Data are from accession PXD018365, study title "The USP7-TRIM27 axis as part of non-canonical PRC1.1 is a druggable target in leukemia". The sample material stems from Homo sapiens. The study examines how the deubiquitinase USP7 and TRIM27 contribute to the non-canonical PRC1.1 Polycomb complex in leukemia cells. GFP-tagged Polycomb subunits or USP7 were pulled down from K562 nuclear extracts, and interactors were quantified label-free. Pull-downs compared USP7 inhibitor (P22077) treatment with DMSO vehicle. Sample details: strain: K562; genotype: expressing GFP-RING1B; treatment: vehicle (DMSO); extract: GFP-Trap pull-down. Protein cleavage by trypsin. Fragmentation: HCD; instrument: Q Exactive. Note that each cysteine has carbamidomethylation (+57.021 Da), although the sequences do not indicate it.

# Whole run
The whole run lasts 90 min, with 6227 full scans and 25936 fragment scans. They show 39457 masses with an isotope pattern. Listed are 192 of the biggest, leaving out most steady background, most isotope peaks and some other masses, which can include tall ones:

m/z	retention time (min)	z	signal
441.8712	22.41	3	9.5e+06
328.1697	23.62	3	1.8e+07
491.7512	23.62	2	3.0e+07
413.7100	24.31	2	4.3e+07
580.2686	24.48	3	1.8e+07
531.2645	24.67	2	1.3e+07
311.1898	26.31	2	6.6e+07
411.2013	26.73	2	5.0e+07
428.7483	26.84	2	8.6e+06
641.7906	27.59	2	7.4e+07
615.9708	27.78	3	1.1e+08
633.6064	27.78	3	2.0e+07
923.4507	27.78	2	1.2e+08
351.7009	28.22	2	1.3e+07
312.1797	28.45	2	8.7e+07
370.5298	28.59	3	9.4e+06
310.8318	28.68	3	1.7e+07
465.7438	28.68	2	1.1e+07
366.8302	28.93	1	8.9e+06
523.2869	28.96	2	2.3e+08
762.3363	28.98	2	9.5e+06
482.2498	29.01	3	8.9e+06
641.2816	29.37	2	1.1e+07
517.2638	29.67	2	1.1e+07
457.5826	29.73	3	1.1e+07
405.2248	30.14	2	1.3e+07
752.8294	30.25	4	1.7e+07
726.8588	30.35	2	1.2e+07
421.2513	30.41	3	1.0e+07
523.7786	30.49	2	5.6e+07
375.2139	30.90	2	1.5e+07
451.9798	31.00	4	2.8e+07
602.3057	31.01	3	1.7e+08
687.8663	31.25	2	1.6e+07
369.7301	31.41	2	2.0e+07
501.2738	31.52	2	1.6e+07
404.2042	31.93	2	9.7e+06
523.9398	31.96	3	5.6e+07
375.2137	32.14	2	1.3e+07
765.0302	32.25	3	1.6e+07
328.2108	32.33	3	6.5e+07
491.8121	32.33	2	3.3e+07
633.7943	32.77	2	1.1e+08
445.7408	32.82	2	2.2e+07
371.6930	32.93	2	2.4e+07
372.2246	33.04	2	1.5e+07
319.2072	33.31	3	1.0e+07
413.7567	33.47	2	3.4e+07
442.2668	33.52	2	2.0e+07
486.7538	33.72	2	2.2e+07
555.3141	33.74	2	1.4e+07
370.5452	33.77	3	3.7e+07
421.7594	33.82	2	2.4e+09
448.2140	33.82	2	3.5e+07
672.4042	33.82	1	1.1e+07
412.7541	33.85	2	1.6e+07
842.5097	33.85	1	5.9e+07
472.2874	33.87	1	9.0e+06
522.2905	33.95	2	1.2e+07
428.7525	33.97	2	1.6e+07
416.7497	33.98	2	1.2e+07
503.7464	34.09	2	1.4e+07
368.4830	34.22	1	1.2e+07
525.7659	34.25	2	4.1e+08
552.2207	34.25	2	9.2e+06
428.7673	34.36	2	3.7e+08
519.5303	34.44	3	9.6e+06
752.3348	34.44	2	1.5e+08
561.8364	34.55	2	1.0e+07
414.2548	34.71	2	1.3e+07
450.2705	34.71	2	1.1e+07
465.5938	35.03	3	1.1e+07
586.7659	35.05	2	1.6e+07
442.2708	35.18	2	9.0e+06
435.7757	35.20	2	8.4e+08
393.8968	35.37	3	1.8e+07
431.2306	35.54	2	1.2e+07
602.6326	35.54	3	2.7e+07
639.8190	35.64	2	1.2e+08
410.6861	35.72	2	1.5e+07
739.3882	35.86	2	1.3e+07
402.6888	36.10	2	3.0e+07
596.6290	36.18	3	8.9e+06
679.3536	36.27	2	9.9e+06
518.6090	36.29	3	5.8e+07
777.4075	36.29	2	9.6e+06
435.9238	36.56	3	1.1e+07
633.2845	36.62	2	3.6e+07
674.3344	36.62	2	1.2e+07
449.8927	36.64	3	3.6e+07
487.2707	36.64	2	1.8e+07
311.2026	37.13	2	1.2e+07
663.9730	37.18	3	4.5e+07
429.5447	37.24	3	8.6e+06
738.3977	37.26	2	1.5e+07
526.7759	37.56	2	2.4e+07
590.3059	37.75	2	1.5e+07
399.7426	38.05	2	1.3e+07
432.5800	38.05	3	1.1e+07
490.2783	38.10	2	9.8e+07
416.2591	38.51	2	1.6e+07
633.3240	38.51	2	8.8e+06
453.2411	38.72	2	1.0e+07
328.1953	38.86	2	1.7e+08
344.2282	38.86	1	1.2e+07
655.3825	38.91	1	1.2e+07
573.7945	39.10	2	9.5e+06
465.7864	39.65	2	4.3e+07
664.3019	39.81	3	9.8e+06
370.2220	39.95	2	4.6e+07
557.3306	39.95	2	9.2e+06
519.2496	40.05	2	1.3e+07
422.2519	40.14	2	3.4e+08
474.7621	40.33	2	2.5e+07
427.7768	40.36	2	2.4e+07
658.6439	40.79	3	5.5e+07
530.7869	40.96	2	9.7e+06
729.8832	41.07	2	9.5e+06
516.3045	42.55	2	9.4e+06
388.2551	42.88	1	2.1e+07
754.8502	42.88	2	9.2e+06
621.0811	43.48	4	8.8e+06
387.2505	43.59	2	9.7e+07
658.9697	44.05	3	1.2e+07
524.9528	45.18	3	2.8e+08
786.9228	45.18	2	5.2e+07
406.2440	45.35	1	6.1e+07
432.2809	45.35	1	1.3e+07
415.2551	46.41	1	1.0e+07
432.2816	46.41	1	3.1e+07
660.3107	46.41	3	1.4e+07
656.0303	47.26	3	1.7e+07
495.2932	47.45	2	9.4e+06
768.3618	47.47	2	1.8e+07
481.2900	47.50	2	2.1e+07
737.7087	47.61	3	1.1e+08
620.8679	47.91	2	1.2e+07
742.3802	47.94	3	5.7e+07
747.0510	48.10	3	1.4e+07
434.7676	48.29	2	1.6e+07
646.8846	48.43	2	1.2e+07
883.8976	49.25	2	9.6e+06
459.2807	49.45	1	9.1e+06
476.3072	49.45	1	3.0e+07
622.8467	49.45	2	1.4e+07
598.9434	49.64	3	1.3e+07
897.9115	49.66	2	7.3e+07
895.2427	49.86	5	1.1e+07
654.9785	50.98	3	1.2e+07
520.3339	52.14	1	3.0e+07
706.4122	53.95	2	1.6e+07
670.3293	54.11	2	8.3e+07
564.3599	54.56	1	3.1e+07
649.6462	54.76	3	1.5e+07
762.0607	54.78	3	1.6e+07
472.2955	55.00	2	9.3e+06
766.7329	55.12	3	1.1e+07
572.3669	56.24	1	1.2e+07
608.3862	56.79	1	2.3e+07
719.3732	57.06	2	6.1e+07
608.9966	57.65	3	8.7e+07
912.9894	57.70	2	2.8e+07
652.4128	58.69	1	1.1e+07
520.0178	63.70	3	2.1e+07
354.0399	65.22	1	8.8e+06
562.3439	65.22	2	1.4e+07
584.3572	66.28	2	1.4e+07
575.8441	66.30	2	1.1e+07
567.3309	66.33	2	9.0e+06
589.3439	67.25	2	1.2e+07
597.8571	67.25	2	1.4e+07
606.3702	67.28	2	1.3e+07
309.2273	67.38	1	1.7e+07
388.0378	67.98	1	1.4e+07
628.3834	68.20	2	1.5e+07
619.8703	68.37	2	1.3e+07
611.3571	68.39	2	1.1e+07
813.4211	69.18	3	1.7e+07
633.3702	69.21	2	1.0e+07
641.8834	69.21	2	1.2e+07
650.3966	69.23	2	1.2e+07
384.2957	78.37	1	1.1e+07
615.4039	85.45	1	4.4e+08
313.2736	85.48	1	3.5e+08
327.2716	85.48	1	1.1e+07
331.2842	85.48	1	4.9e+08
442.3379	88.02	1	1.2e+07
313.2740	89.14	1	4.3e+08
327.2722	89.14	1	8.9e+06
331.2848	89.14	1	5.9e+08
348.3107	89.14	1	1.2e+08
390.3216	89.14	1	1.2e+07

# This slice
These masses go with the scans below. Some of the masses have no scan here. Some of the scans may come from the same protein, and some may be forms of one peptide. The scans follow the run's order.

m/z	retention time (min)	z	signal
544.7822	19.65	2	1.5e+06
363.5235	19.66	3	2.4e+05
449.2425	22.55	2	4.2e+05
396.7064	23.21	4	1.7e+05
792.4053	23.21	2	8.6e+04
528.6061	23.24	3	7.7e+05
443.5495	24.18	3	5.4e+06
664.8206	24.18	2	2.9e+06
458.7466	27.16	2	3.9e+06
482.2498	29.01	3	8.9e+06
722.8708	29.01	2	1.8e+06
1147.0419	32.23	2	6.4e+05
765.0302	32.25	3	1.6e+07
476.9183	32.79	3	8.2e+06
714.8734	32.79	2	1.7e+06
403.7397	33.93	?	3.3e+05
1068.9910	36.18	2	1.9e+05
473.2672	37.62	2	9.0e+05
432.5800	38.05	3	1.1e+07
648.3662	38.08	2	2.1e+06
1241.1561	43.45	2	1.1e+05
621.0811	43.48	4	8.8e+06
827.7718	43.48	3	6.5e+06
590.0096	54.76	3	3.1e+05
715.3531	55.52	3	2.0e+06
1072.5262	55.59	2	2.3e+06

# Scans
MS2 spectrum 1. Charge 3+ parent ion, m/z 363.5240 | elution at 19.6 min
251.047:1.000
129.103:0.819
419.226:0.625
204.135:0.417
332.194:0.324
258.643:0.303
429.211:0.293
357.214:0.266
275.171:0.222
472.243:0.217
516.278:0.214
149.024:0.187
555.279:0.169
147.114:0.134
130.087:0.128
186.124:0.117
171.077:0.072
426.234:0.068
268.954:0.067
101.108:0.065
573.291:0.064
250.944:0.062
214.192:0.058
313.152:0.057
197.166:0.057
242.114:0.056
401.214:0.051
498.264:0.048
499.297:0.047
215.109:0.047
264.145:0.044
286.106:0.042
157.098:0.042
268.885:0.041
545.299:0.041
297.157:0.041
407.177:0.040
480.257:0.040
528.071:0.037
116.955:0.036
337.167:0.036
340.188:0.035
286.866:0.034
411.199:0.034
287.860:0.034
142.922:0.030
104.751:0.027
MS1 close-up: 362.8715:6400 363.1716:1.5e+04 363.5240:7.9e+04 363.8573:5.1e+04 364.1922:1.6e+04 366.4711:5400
Peak labels: 101.108 a1 | 129.103 y1-H2O | 130.087 y1-NH3 | 147.114 y1 | 186.124 y2-H2O | 204.135 y2 | 214.192 a2 | 242.114 int(PSG) | 258.643 y6^2+ | 275.171 y3 | 313.152 int(PSGA) | 332.194 y4 | 340.188 b3-NH3 | 357.214 b3 | 401.214 y5-H2O | 419.226 y5 | 472.243 b4 | 498.264 y6-H2O | 516.278 y6 | 555.279 b5-H2O | 573.291 b5
ID: KLDDTPSGAGK
Probability: 99%

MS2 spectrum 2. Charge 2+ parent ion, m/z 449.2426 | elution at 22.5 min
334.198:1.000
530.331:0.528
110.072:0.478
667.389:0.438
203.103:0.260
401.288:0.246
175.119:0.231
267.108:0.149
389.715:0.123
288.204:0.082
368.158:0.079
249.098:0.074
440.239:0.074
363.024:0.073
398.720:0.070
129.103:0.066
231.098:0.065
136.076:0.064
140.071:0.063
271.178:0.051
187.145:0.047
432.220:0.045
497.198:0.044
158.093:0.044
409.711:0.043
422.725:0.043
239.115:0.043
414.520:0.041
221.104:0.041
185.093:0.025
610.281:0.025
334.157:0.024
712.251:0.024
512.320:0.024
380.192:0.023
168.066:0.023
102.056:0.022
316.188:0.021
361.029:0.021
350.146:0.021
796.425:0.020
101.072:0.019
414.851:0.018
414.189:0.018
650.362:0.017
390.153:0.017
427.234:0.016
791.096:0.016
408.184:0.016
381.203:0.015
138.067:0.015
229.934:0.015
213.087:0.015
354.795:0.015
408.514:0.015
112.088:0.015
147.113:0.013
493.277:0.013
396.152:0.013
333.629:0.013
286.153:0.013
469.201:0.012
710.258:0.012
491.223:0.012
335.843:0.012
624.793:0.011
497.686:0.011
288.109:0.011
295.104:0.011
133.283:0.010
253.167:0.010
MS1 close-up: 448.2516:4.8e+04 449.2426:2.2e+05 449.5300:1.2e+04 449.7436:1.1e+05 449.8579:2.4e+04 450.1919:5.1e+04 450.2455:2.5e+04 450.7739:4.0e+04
Peak labels: -
ID: unknown

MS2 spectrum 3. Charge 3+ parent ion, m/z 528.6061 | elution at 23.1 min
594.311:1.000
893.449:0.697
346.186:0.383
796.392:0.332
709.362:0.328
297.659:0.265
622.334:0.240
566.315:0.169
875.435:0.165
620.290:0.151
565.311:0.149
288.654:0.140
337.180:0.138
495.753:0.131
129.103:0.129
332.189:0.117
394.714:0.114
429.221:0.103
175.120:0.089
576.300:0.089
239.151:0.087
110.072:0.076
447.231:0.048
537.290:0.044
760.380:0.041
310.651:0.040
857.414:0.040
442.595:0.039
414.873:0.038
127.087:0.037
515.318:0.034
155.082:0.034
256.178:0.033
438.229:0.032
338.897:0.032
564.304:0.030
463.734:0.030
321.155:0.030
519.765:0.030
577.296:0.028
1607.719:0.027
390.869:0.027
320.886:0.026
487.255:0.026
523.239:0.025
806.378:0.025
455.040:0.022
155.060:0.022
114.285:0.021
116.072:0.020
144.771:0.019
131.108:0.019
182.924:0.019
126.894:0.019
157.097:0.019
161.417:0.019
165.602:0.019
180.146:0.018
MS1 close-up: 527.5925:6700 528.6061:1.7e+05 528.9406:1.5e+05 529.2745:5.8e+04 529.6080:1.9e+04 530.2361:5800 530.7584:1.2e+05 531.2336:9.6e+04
Peak labels: 110.072 Imm-H | 127.087 int(GP-CO) | 155.082 int(GP) | 175.120 y1 | 239.151 b2-NH3 | 256.178 b2 | 288.654 b6-H2O^2+ | 297.659 b6^2+ | 321.155 y2-NH3 | 337.180 b7-H2O^2+ | 346.186 b7^2+ | 394.714 b8^2+ | 429.221 b9-H2O^2+ | 438.229 b9^2+ | 447.231 y9^2+ | 495.753 y10^2+ | 537.290 b5 | 565.311 y5 | 566.315 a6 | 576.300 b6-H2O | 594.311 b6 | 622.334 y6 | 709.362 y7 | 796.392 y8 | 893.449 y9
ID: VRHGSGPPSSGGGLYR
Probability: 99%

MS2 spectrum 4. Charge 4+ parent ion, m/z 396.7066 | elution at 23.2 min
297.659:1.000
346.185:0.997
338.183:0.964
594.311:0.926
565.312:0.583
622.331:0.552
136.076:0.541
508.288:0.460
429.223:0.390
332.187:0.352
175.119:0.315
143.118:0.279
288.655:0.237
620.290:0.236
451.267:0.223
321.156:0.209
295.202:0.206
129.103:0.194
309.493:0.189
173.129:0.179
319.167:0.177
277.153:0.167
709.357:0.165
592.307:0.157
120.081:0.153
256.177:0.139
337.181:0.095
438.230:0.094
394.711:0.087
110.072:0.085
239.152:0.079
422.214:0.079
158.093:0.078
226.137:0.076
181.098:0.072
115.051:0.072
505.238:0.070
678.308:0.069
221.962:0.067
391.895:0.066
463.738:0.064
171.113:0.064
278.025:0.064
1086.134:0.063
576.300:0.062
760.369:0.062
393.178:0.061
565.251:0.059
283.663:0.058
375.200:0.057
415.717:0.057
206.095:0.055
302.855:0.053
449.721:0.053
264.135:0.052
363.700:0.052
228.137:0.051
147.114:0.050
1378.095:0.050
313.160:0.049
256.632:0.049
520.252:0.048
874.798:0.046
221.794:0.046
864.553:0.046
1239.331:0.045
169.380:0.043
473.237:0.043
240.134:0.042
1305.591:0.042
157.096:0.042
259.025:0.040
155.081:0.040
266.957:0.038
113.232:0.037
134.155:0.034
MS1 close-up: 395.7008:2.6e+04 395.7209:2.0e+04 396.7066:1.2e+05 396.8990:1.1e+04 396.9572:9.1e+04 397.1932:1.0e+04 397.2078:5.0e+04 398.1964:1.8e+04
The same neutral mass as scan 3, in a different charge state and at about the same time. The peaks in common include scan 3's b6^2+, b7^2+, b8^2+, b9^2+, y1, y5, y6 and y7.
Peak labels: 110.072 Imm-H | 115.051 int(GG) | 136.076 Imm-Y | 143.118 int(GL-CO) | 155.081 int(GP) | 158.093 y1-NH3 | 171.113 int(GL) | 175.119 y1 | 226.137 y3^2+ | 228.137 int(GGL) | 239.152 b2-NH3 | 256.177 b2 | 277.153 int(LY) | 288.655 b6-H2O^2+ | 297.659 b6^2+ | 321.156 y2-NH3 | 337.181 b7-H2O^2+ | 338.183 y2 | 346.185 b7^2+ | 394.711 b8^2+ | 429.223 b9-H2O^2+ | 438.230 b9^2+ | 451.267 y3 | 508.288 y4 | 565.312 y5 | 576.300 b6-H2O | 594.311 b6 | 622.331 y6 | 709.357 y7
ID: VRHGSGPPSSGGGLYR
Probability: 99%

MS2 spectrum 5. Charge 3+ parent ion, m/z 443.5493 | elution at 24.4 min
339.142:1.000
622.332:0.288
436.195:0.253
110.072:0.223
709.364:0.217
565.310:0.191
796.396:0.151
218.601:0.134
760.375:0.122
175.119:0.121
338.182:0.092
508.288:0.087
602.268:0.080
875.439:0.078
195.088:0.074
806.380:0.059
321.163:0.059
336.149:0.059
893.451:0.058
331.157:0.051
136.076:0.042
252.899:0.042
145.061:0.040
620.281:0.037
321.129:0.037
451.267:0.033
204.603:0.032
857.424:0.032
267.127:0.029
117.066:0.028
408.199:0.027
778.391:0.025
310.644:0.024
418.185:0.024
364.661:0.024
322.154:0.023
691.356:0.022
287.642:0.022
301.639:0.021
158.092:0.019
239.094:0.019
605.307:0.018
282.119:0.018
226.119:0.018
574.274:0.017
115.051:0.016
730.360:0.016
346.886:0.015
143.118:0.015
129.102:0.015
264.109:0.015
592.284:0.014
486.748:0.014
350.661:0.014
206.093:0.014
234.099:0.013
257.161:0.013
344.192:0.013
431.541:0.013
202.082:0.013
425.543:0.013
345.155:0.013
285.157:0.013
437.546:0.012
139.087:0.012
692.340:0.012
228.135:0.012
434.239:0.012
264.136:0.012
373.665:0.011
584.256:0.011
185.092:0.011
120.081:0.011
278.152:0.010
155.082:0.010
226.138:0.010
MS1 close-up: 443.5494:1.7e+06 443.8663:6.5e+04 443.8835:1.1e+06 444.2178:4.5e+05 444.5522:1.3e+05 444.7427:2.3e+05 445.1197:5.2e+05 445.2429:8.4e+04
Against scan 3, this peptide measures about 255.17 Da lighter. Shared peaks include scan 3's y1, y5, y6, y7, y8 and y9. Shifted by that mass, divided by the ion's charge: that scan's b5 to 282.119 (b3 here), b6 to 339.142 (b4 here), b7^2+ to 218.601 (b5^2+ here), b8^2+ to 267.127 (b6^2+ here), b9^2+ to 310.644 (b7^2+ here).
Peak labels: 110.072 Imm-H | 115.051 int(GG) | 117.066 int(GS-CO) | 136.076 Imm-Y | 145.061 int(GS) | 155.082 int(GP) | 158.092 y1-NH3 | 175.119 y1 | 185.092 int(PS) | 195.088 b2 | 202.082 int(GSG) | 218.601 b5^2+ | 226.138 y3^2+ | 228.135 int(GGL) | 264.109 b3-H2O | 267.127 b6^2+ | 282.119 b3 | 285.157 int(GGGL) | 301.639 b7-H2O^2+ | 310.644 b7^2+ | 321.129 b4-H2O | 338.182 y2 | 339.142 b4 | 345.155 b8-H2O^2+ | 373.665 b9-H2O^2+ | 408.199 a5 | 418.185 b5-H2O | 434.239 y3-NH3 | 436.195 b5 | 437.546 p-H2O^3+ | 451.267 y3 | 486.748 y10-H2O^2+ | 508.288 y4 | 565.310 y5 | 592.284 a7 | 602.268 b7-H2O | 605.307 y6-NH3 | 620.281 b7 | 622.332 y6 | 691.356 y7-H2O | 692.340 y7-NH3 | 709.364 y7 | 778.391 y8-H2O | 796.396 y8 | 875.439 y9-H2O | 893.451 y9
ID: HGSGPPSSGGGLYR
Probability: 99%

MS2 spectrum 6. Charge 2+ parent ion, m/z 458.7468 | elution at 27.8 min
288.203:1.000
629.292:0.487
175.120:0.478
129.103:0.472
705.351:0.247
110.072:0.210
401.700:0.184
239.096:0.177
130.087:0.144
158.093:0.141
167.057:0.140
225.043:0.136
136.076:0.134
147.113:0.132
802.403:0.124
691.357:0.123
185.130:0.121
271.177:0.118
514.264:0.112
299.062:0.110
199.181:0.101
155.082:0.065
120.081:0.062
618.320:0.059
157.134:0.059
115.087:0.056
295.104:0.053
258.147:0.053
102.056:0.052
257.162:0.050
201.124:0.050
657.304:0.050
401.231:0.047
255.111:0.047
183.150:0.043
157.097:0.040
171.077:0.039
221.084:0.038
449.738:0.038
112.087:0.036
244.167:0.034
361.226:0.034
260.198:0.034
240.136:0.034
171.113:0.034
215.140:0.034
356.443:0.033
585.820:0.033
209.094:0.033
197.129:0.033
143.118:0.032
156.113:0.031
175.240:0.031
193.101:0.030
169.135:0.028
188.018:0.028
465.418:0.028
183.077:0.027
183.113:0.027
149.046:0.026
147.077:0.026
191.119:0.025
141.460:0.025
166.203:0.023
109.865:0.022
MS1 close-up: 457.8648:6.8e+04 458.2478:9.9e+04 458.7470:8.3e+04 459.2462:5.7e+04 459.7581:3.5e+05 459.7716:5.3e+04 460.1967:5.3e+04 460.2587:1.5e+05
Peak labels: 102.056 Imm-E | 112.087 Imm-R-NH3 | 158.093 y1-NH3 | 175.120 y1 | 240.136 b2-NH3 | 257.162 b2 | 271.177 y2-NH3 | 288.203 y2 | 449.738 p-H2O^2+ | 514.264 b4 | 629.292 b5
ID: KQEQDIR
Probability: 30%

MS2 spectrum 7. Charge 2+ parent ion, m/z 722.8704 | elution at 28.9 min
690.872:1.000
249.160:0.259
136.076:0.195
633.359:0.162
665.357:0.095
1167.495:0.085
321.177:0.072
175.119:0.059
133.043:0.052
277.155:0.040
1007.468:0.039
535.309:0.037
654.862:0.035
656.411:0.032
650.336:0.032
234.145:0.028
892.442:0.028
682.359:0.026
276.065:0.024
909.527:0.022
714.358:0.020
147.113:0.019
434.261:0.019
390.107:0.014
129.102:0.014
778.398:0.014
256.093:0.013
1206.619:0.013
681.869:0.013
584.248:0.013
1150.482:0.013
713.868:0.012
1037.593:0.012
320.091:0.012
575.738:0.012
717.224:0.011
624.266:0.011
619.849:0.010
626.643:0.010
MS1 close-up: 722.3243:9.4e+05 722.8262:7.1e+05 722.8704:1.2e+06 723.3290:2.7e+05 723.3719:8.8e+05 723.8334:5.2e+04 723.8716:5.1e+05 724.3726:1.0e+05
Peak labels: 175.119 y1 | 256.093 b3-CH4SO | 320.091 b3 | 633.359 y13-CH4SO^2+ | 656.411 y6 | 665.357 y13^2+ | 690.872 p-CH4SO^2+ | 713.868 p-H2O^2+ | 714.358 p-NH3^2+ | 909.527 y9-NH3 | 1037.593 y10-NH3 | 1206.619 b13-CH4SO
ID: DM(ox)GAQGGRPSLIAR
Probability: 90%

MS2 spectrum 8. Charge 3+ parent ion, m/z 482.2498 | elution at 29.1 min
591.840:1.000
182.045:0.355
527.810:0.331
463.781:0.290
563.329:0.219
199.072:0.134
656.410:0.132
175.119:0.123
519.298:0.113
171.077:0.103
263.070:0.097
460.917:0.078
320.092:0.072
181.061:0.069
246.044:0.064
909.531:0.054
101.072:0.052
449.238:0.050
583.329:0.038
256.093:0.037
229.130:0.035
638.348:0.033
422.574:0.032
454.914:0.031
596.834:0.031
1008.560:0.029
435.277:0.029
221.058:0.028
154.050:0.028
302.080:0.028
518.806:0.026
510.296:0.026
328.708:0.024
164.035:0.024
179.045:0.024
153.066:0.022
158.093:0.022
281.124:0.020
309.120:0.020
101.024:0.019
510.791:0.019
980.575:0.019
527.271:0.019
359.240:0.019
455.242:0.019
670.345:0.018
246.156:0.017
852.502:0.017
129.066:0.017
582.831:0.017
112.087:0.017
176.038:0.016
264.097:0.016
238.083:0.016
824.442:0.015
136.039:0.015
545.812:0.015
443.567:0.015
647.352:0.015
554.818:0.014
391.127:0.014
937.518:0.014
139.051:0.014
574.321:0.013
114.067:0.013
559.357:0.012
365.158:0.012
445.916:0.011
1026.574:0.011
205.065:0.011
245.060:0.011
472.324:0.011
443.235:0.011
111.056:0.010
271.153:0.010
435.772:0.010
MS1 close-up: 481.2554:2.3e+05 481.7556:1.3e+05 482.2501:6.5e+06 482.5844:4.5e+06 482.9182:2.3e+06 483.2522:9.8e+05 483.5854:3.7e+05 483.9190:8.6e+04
Same neutral mass as scan 7, in a different charge state and at about the same time. The peaks in common include that scan's b3, y1 and y6.
Peak labels: 101.072 Imm-Q | 112.087 Imm-R-NH3 | 129.066 int(GA) | 158.093 y1-NH3 | 175.119 y1 | 199.072 b2-CH4SO | 205.065 int(M(ox)G) | 229.130 y2-NH3 | 245.060 b2-H2O | 246.156 y2 | 256.093 b3-CH4SO | 263.070 b2 | 271.153 int(GGR) | 302.080 b3-H2O | 320.092 b3 | 328.708 y6^2+ | 359.240 y3 | 391.127 b4 | 460.917 p-CH4SO^3+ | 463.781 y9^2+ | 472.324 y4 | 518.806 y10-H2O^2+ | 519.298 y10-NH3^2+ | 527.810 y10^2+ | 554.818 y11-NH3^2+ | 559.357 y5 | 563.329 y11^2+ | 582.831 y12-H2O^2+ | 583.329 y12-NH3^2+ | 591.840 y12^2+ | 656.410 y6 | 852.502 y8-NH3 | 909.531 y9-NH3
ID: DM(ox)GAQGGRPSLIAR
Probability: 99%

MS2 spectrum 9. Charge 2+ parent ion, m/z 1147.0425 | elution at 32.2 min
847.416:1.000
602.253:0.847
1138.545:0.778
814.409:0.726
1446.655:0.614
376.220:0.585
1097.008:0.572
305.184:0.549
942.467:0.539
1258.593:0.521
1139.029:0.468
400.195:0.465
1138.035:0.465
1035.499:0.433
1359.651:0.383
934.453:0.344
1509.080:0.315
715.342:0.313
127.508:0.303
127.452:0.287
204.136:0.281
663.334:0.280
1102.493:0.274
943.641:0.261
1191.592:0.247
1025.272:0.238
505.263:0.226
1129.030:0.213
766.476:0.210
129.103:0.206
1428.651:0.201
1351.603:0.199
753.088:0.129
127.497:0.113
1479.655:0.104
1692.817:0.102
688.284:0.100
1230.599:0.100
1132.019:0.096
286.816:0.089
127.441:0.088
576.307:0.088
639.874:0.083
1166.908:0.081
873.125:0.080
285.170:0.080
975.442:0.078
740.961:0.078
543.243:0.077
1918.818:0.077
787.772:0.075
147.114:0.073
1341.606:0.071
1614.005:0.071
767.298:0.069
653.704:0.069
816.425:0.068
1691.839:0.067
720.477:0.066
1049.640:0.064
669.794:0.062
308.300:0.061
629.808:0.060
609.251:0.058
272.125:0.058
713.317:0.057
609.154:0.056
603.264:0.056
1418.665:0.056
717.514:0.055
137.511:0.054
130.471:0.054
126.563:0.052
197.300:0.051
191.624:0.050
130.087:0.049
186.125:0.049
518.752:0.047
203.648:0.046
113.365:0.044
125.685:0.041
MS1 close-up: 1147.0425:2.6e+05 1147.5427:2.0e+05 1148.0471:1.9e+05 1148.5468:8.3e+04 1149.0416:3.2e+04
Peak labels: 129.103 y1-H2O | 130.087 y1-NH3 | 147.114 y1 | 186.125 y2-H2O | 204.136 y2 | 272.125 int(SPS) | 285.170 b2 | 305.184 y3 | 376.220 y4 | 400.195 b3 | 505.263 y5 | 543.243 int(PSSAEA) | 576.307 y6 | 602.253 b5 | 629.808 b11^2+ | 663.334 y7 | 715.342 b6 | 814.409 b7 | 847.416 y9 | 934.453 y10 | 942.467 b8 | 1035.499 y11 | 1102.493 b9 | 1138.035 p-H2O^2+ | 1138.545 p-NH3^2+ | 1191.592 y13 | 1230.599 a11 | 1258.593 b11 | 1341.606 b12-H2O | 1351.603 y14 | 1359.651 b12 | 1428.651 b13-H2O | 1446.655 b13 | 1479.655 y15 | 1691.839 y17
ID: RQDSDLVQCGVTSPSSAEATGK
Probability: 99%

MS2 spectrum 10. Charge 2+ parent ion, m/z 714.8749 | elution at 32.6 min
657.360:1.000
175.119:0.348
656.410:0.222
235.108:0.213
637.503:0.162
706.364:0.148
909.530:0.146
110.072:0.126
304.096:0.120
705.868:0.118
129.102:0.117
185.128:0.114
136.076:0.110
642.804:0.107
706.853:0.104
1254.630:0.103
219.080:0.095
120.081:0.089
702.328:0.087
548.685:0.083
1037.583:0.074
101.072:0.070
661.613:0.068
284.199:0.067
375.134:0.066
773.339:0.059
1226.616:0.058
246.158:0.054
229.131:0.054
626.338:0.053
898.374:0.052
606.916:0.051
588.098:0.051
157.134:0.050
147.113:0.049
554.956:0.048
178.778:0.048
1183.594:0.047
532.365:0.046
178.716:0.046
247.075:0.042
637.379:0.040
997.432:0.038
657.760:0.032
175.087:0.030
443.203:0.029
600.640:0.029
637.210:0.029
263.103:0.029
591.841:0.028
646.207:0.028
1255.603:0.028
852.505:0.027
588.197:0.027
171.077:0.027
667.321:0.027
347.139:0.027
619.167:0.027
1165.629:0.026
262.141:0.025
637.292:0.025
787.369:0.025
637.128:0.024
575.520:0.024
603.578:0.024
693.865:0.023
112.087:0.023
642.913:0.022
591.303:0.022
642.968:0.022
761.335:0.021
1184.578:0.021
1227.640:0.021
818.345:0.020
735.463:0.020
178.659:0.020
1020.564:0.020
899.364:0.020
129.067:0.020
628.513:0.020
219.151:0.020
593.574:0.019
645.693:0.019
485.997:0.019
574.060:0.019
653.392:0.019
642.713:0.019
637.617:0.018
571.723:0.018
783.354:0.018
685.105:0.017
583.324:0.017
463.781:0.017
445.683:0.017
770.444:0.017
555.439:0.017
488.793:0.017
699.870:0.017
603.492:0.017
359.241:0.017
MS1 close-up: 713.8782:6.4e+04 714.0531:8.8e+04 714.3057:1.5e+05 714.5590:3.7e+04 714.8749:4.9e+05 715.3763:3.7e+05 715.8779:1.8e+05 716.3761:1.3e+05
Relative to scan 7, this peptide measures about 15.99 Da lighter. The peaks in common include that scan's y1 and y6. Shifted by that mass, divided by the ion's charge: scan 7's b3 to 304.096, y13^2+ to 657.360.
Peak labels: 101.072 Imm-Q | 112.087 Imm-R-NH3 | 129.067 int(GA) | 157.134 int(IA-CO) | 175.119 y1 | 185.128 int(IA) | 219.080 a2 | 229.131 y2-NH3 | 246.158 y2 | 247.075 b2 | 304.096 b3 | 347.139 a4 | 359.241 y3 | 375.134 b4 | 463.781 y9^2+ | 583.324 y12-NH3^2+ | 591.841 y12^2+ | 656.410 y6 | 657.360 y13^2+ | 705.868 p-H2O^2+ | 706.364 p-NH3^2+ | 773.339 b8 | 852.505 y8-NH3 | 909.530 y9-NH3 | 1037.583 y10-NH3 | 1183.594 b12 | 1254.630 b13
ID: DMGAQGGRPSLIAR
Probability: 99%

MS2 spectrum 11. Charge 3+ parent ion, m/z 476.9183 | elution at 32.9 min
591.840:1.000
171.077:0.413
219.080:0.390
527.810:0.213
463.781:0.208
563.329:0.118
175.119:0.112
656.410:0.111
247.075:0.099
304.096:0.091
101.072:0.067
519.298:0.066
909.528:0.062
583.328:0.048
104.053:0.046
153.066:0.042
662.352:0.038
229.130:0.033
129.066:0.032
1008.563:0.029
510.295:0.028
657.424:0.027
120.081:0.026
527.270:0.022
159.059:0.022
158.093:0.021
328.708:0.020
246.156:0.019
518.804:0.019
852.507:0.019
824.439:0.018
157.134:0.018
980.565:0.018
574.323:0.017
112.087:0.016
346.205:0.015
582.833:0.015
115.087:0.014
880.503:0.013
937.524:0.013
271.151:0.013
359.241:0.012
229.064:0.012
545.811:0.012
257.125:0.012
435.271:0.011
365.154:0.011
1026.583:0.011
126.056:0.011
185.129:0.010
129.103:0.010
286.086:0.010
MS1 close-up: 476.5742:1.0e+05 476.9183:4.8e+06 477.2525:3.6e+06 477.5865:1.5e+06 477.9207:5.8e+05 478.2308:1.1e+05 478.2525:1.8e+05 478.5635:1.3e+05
The same neutral mass as scan 10, in a different charge state and at about the same time. Recurring here: scan 10's b2, b3, y1, y2, y3, y6, y9^2+ and y12^2+.
Peak labels: 101.072 Imm-Q | 104.053 Imm-M | 112.087 Imm-R-NH3 | 129.066 int(GA) | 157.134 int(IA-CO) | 158.093 y1-NH3 | 175.119 y1 | 185.129 int(IA) | 219.080 a2 | 229.064 b2-H2O | 229.130 y2-NH3 | 246.156 y2 | 247.075 b2 | 257.125 int(GAQ) | 271.151 int(GGR) | 286.086 b3-H2O | 304.096 b3 | 328.708 y6^2+ | 359.241 y3 | 435.271 y8^2+ | 463.781 y9^2+ | 518.804 y10-H2O^2+ | 519.298 y10-NH3^2+ | 527.810 y10^2+ | 563.329 y11^2+ | 582.833 y12-H2O^2+ | 583.328 y12-NH3^2+ | 591.840 y12^2+ | 656.410 y6 | 852.507 y8-NH3 | 909.528 y9-NH3
ID: DMGAQGGRPSLIAR
Probability: 99%

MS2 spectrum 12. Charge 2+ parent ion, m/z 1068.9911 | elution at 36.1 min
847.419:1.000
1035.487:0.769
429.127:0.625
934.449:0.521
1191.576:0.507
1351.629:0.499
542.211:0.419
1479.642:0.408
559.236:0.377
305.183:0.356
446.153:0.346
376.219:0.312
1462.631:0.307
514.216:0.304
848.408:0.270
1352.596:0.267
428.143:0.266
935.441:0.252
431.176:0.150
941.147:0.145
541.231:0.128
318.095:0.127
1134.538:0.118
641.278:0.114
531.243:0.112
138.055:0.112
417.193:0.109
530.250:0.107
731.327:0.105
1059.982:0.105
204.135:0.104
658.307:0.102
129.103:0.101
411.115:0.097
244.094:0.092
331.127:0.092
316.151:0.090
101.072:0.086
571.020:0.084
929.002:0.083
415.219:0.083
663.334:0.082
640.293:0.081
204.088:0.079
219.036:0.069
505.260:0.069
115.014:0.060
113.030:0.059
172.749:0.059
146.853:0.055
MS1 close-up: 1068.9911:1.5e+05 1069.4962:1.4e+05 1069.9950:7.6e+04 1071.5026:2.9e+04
Relative to scan 9, the neutral mass is about 156.10 Da lighter. Recurring here: that scan's y3, y4, y5, y7, y9, y10, y11 and y14. Shifted by that mass: that scan's b3 to 244.094 (b2 here), b5 to 446.153 (b4 here), b6 to 559.236 (b5 here), b7 to 658.307 (b6 here).
Peak labels: 101.072 a1 | 129.103 y1-H2O | 204.135 y2 | 244.094 b2 | 305.183 y3 | 316.151 int(SDL) | 318.095 int(DSD) | 331.127 b3 | 376.219 y4 | 415.219 int(SDLV) | 428.143 b4-H2O | 429.127 b4-NH3 | 431.176 int(DSDL) | 446.153 b4 | 505.260 y5 | 531.243 a5 | 541.231 b5-H2O | 542.211 b5-NH3 | 559.236 b5 | 640.293 b6-H2O | 641.278 b6-NH3 | 658.307 b6 | 663.334 y7 | 847.419 y9 | 934.449 y10 | 1035.487 y11 | 1059.982 p-H2O^2+ | 1351.629 y14
ID: QDSDLVQCGVTSPSSAEATGK
Probability: 99%

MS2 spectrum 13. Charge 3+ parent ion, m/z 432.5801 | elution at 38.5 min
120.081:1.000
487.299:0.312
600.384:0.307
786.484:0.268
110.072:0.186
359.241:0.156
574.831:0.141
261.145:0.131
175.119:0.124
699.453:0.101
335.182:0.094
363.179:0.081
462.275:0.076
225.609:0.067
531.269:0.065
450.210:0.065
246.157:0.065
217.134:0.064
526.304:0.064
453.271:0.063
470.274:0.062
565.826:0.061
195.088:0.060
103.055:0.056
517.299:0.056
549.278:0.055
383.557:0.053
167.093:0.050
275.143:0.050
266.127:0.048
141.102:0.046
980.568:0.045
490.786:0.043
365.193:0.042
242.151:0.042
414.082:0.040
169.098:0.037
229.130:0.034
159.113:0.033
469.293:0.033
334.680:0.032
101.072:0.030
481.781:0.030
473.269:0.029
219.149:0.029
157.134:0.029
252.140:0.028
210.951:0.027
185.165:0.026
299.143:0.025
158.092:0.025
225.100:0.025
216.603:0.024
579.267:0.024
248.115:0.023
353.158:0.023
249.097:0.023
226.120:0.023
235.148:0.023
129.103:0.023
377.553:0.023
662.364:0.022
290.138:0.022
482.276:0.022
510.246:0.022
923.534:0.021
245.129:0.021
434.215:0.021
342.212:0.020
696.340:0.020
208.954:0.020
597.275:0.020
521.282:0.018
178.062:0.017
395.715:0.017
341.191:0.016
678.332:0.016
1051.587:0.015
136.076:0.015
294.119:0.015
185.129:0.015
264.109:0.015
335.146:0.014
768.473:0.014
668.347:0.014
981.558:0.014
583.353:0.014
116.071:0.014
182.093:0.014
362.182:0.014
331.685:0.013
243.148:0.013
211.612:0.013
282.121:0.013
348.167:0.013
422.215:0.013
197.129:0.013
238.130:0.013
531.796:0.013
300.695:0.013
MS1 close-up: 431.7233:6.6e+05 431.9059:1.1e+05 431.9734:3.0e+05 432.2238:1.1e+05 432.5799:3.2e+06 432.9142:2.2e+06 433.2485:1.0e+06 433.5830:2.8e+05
Peak labels: 101.072 Imm-Q | 110.072 Imm-H | 120.081 Imm-F | 141.102 int(PA-CO) | 157.134 int(LA-CO) | 158.092 y1-NH3 | 167.093 int(GH-CO) | 169.098 int(PA) | 175.119 y1 | 185.129 int(LA) | 195.088 int(GH) | 217.134 a2 | 225.100 int(HS) | 226.120 int(PAG) | 229.130 y2-NH3 | 242.151 int(IQ) | 245.129 b2 | 246.157 y2 | 264.109 int(GHS-H2O) | 266.127 int(AGH) | 282.121 int(GHS) | 290.138 b6-H2O^2+ | 299.143 b6^2+ | 300.695 y5^2+ | 342.212 y3-NH3 | 353.158 int(AGHS) | 359.241 y3 | 363.179 int(PAGH) | 383.557 y11^3+ | 450.210 int(PAGHS) | 453.271 y8-H2O^2+ | 462.275 y8^2+ | 470.274 y4-NH3 | 481.781 y9-H2O^2+ | 482.276 y9-NH3^2+ | 487.299 y4 | 490.786 y9^2+ | 510.246 b5 | 517.299 y10-H2O^2+ | 526.304 y10^2+ | 549.278 int(PAGHSV) | 565.826 y11-H2O^2+ | 574.831 y11^2+ | 579.267 b6-H2O | 583.353 y5-NH3 | 597.275 b6 | 600.384 y5 | 678.332 b7-H2O | 699.453 y6 | 768.473 y7-H2O | 786.484 y7 | 980.568 y9
ID: FPAGHSVIQLAR
Probability: 99%

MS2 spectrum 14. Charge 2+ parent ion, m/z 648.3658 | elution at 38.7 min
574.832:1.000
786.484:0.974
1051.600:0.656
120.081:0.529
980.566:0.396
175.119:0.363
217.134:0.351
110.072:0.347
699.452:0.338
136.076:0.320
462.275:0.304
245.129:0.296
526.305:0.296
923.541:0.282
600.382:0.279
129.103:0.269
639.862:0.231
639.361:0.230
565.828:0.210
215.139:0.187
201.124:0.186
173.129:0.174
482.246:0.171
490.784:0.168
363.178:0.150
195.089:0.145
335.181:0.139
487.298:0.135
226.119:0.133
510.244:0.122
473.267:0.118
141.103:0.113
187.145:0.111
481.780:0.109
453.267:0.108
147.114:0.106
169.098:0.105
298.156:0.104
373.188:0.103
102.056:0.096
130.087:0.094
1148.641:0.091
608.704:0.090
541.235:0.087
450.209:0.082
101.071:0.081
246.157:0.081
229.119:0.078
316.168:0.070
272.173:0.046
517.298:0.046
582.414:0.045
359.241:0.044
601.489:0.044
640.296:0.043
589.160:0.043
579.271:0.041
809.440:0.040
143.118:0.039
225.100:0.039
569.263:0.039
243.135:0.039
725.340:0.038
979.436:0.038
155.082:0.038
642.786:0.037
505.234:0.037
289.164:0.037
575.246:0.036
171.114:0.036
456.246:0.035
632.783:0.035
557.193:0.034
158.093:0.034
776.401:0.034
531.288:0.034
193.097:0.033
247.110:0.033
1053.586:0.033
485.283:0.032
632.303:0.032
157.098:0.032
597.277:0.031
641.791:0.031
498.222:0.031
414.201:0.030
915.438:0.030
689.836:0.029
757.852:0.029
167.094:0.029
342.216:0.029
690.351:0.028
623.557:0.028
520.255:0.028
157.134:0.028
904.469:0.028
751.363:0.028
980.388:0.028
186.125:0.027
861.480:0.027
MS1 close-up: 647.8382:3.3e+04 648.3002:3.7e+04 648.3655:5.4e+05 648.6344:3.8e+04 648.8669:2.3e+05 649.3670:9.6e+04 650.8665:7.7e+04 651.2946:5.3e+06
Same neutral mass as scan 13, in a different charge state and at about the same time. Shared peaks include that scan's y5, y6, y7, y8^2+, y9, y9^2+, y10^2+ and y11^2+.
Peak labels: 101.071 Imm-Q | 110.072 Imm-H | 120.081 Imm-F | 141.103 int(PA-CO) | 158.093 y1-NH3 | 167.094 int(GH-CO) | 169.098 int(PA) | 175.119 y1 | 195.089 int(GH) | 217.134 a2 | 225.100 int(HS) | 226.119 int(PAG) | 245.129 b2 | 246.157 y2 | 298.156 b3-H2O | 316.168 b3 | 342.216 y3-NH3 | 359.241 y3 | 363.178 int(PAGH) | 373.188 b4 | 450.209 int(PAGHS) | 453.267 y8-H2O^2+ | 462.275 y8^2+ | 481.780 y9-H2O^2+ | 487.298 y4 | 490.784 y9^2+ | 510.244 b5 | 517.298 y10-H2O^2+ | 526.305 y10^2+ | 565.828 y11-H2O^2+ | 574.832 y11^2+ | 579.271 b6-H2O | 597.277 b6 | 600.382 y5 | 639.361 p-H2O^2+ | 639.862 p-H2O^2+ isotope | 699.452 y6 | 786.484 y7 | 809.440 b8 | 923.541 y8 | 980.566 y9 | 1051.600 y10
ID: FPAGHSVIQLAR
Probability: 99%

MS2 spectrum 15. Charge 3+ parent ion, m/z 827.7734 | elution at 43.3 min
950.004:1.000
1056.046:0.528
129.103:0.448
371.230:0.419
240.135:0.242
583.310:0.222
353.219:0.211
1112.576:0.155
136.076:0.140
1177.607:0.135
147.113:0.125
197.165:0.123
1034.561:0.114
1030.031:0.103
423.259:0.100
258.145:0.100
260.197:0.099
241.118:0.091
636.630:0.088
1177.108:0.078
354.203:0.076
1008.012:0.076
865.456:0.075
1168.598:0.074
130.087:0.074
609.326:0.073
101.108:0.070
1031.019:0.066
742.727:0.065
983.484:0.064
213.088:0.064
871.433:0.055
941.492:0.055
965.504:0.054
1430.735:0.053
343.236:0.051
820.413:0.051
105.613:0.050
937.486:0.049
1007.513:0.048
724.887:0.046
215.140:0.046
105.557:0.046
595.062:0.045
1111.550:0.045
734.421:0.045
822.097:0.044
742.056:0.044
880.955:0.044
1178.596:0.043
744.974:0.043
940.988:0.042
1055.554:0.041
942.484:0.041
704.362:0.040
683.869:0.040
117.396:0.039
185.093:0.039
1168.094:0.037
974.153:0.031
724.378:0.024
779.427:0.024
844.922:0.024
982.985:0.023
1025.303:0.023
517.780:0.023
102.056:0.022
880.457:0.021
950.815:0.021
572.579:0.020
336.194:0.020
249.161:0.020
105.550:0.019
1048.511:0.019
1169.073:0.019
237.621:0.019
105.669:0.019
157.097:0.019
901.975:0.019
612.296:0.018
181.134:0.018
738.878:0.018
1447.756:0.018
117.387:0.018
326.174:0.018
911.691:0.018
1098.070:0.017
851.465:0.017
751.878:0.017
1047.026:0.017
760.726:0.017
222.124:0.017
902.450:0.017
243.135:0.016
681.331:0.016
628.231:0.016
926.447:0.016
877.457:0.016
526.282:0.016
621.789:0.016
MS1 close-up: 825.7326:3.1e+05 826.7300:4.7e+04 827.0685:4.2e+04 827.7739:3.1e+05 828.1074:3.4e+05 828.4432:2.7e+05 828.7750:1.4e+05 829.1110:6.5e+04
Peak labels: 101.108 a1 | 102.056 Imm-E | 129.103 y1-H2O | 130.087 y1-NH3 | 136.076 Imm-Y | 147.113 y1 | 157.097 int(PS-CO) | 185.093 int(PS) | 213.088 int(PD) | 215.140 int(EL-CO) | 240.135 b2-H2O | 241.118 b2-NH3 | 243.135 int(EL) | 258.145 b2 | 260.197 y2 | 326.174 int(LPD) | 343.236 a3 | 353.219 b3-H2O | 354.203 b3-NH3 | 371.230 b3 | 423.259 y3 | 517.780 y10^2+ | 526.282 b9^2+ | 583.310 b5 | 609.326 y5 | 681.331 int(PDPSQR) | 704.362 y20^3+ | 724.378 b13^2+ | 742.056 y21^3+ | 779.427 y7 | 822.097 p-NH3^3+ | 877.457 b8-H2O | 880.457 b17^2+ | 880.955 b17^2+ isotope | 937.486 y9 | 940.988 y18-H2O^2+ | 941.492 y18-NH3^2+ | 950.004 y18^2+ | 965.504 b19^2+ | 1007.513 y19^2+ | 1008.012 y19^2+ isotope | 1030.031 b20^2+ | 1034.561 y10 | 1047.026 y20-H2O^2+ | 1056.046 y20^2+ | 1111.550 b21^2+ | 1112.576 y21^2+ | 1168.094 b22^2+ | 1168.598 y22-NH3^2+ | 1177.108 y22^2+ | 1177.607 y22^2+ isotope | 1430.735 y14 | 1447.756 b13
ID: KELPDPSQRPLGEPSAGLGEYLK
Probability: 99%

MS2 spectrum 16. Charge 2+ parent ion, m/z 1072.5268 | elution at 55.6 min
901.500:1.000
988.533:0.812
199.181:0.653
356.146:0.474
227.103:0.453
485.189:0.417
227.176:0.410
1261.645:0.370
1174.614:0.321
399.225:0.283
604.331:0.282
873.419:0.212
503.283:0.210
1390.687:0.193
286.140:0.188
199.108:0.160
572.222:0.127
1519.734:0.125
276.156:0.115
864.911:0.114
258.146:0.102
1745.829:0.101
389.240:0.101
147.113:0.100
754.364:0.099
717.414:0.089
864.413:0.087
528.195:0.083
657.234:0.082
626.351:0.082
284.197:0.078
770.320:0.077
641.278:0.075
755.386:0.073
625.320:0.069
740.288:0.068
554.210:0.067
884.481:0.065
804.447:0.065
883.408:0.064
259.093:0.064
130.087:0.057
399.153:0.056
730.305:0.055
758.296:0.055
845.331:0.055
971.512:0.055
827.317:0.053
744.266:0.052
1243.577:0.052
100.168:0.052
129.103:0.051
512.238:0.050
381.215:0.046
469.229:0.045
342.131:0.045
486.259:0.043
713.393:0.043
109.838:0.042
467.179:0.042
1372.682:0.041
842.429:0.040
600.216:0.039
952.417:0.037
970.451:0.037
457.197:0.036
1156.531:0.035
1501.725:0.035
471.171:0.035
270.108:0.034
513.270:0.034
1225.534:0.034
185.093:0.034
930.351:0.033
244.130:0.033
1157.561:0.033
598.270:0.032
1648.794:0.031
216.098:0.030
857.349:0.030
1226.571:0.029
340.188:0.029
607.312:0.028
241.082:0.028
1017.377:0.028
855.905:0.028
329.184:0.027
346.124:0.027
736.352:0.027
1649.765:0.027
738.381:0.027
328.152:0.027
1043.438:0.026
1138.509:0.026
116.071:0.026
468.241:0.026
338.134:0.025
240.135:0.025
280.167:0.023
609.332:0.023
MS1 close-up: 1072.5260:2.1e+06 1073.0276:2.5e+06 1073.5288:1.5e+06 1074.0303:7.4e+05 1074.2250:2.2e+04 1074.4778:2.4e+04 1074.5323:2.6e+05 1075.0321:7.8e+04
Peak labels: 129.103 y1-H2O | 130.087 y1-NH3 | 147.113 y1 | 185.093 int(SP) | 199.108 int(PE-CO) | 199.181 a2 | 216.098 int(TN) | 227.103 int(PE) | 227.176 b2 | 241.082 int(EE-H2O) | 258.146 y2-H2O | 259.093 int(EE) | 270.108 int(GDP) | 276.156 y2 | 284.197 b3 | 286.140 int(LGD) | 329.184 int(LTN) | 338.134 int(PEE-H2O) | 342.131 int(DPE) | 346.124 int(EES) | 356.146 int(PEE) | 381.215 b4-H2O | 389.240 y3 | 399.153 int(GDPE) | 399.225 b4 | 471.171 int(DPEE) | 485.189 int(PEEE) | 486.259 y4-NH3 | 503.283 y4 | 513.270 int(PSLTN) | 572.222 int(PEEES) | 604.331 y5 | 607.312 b6-H2O | 625.320 b6 | 626.351 int(PSLTNL) | 717.414 y6 | 736.352 b7-H2O | 754.364 b7 | 758.296 int(PEEESW) | 804.447 y7 | 864.413 y15-H2O^2+ | 864.911 y15-NH3^2+ | 873.419 y15^2+ | 883.408 b8 | 884.481 y8-NH3 | 901.500 y8 | 971.512 y9-NH3 | 988.533 y9 | 1138.509 b10-H2O | 1174.614 y10 | 1225.534 b11-H2O | 1261.645 y11 | 1372.682 y12-H2O | 1390.687 y12 | 1501.725 y13-H2O | 1519.734 y13 | 1745.829 y15
ID: ILGDPEEESWSPSLTNLEK
Probability: 99%

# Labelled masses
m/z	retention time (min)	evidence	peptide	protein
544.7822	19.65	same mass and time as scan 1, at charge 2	KLDDTPSGAGK	CBX8
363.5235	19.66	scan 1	KLDDTPSGAGK	CBX8
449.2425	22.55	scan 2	unlabelled	-
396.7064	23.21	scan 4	VRHGSGPPSSGGGLYR	CBX8
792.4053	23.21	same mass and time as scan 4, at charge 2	VRHGSGPPSSGGGLYR	CBX8
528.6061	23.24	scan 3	VRHGSGPPSSGGGLYR	CBX8
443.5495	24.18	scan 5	HGSGPPSSGGGLYR	CBX8
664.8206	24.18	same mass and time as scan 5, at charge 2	HGSGPPSSGGGLYR	CBX8
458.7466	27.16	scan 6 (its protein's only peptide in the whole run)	KQEQDIR (only a guess)	CCDC168, if the peptide is right (rests on one peptide)
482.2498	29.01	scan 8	DM(ox)GAQGGRPSLIAR	CBX8
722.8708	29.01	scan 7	DM(ox)GAQGGRPSLIAR	CBX8
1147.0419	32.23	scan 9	RQDSDLVQCGVTSPSSAEATGK	CBX8
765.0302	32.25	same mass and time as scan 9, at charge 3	RQDSDLVQCGVTSPSSAEATGK	CBX8
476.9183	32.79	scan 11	DMGAQGGRPSLIAR	CBX8
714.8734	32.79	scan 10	DMGAQGGRPSLIAR	CBX8
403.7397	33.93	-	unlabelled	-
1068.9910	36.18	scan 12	QDSDLVQCGVTSPSSAEATGK	CBX8
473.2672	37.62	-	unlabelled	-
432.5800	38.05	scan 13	FPAGHSVIQLAR	CBX8
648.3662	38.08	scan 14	FPAGHSVIQLAR	CBX8
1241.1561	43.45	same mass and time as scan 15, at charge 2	KELPDPSQRPLGEPSAGLGEYLK	CBX8
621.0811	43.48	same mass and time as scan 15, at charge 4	KELPDPSQRPLGEPSAGLGEYLK	CBX8
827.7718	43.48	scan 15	KELPDPSQRPLGEPSAGLGEYLK	CBX8
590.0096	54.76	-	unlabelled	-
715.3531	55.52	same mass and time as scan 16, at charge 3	ILGDPEEESWSPSLTNLEK	CBX8
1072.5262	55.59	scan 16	ILGDPEEESWSPSLTNLEK	CBX8

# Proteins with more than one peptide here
- Scans 1, 3, 4, 5, 7, 8, 9, 10, 11, 12, 13, 14, 15 and 16: 9 peptides of Chromobox protein homolog 8 (CBX8, Q9HC52). These scans cover residues 205-227, 230-274, 307-336 and 342-360 of its 389 residues.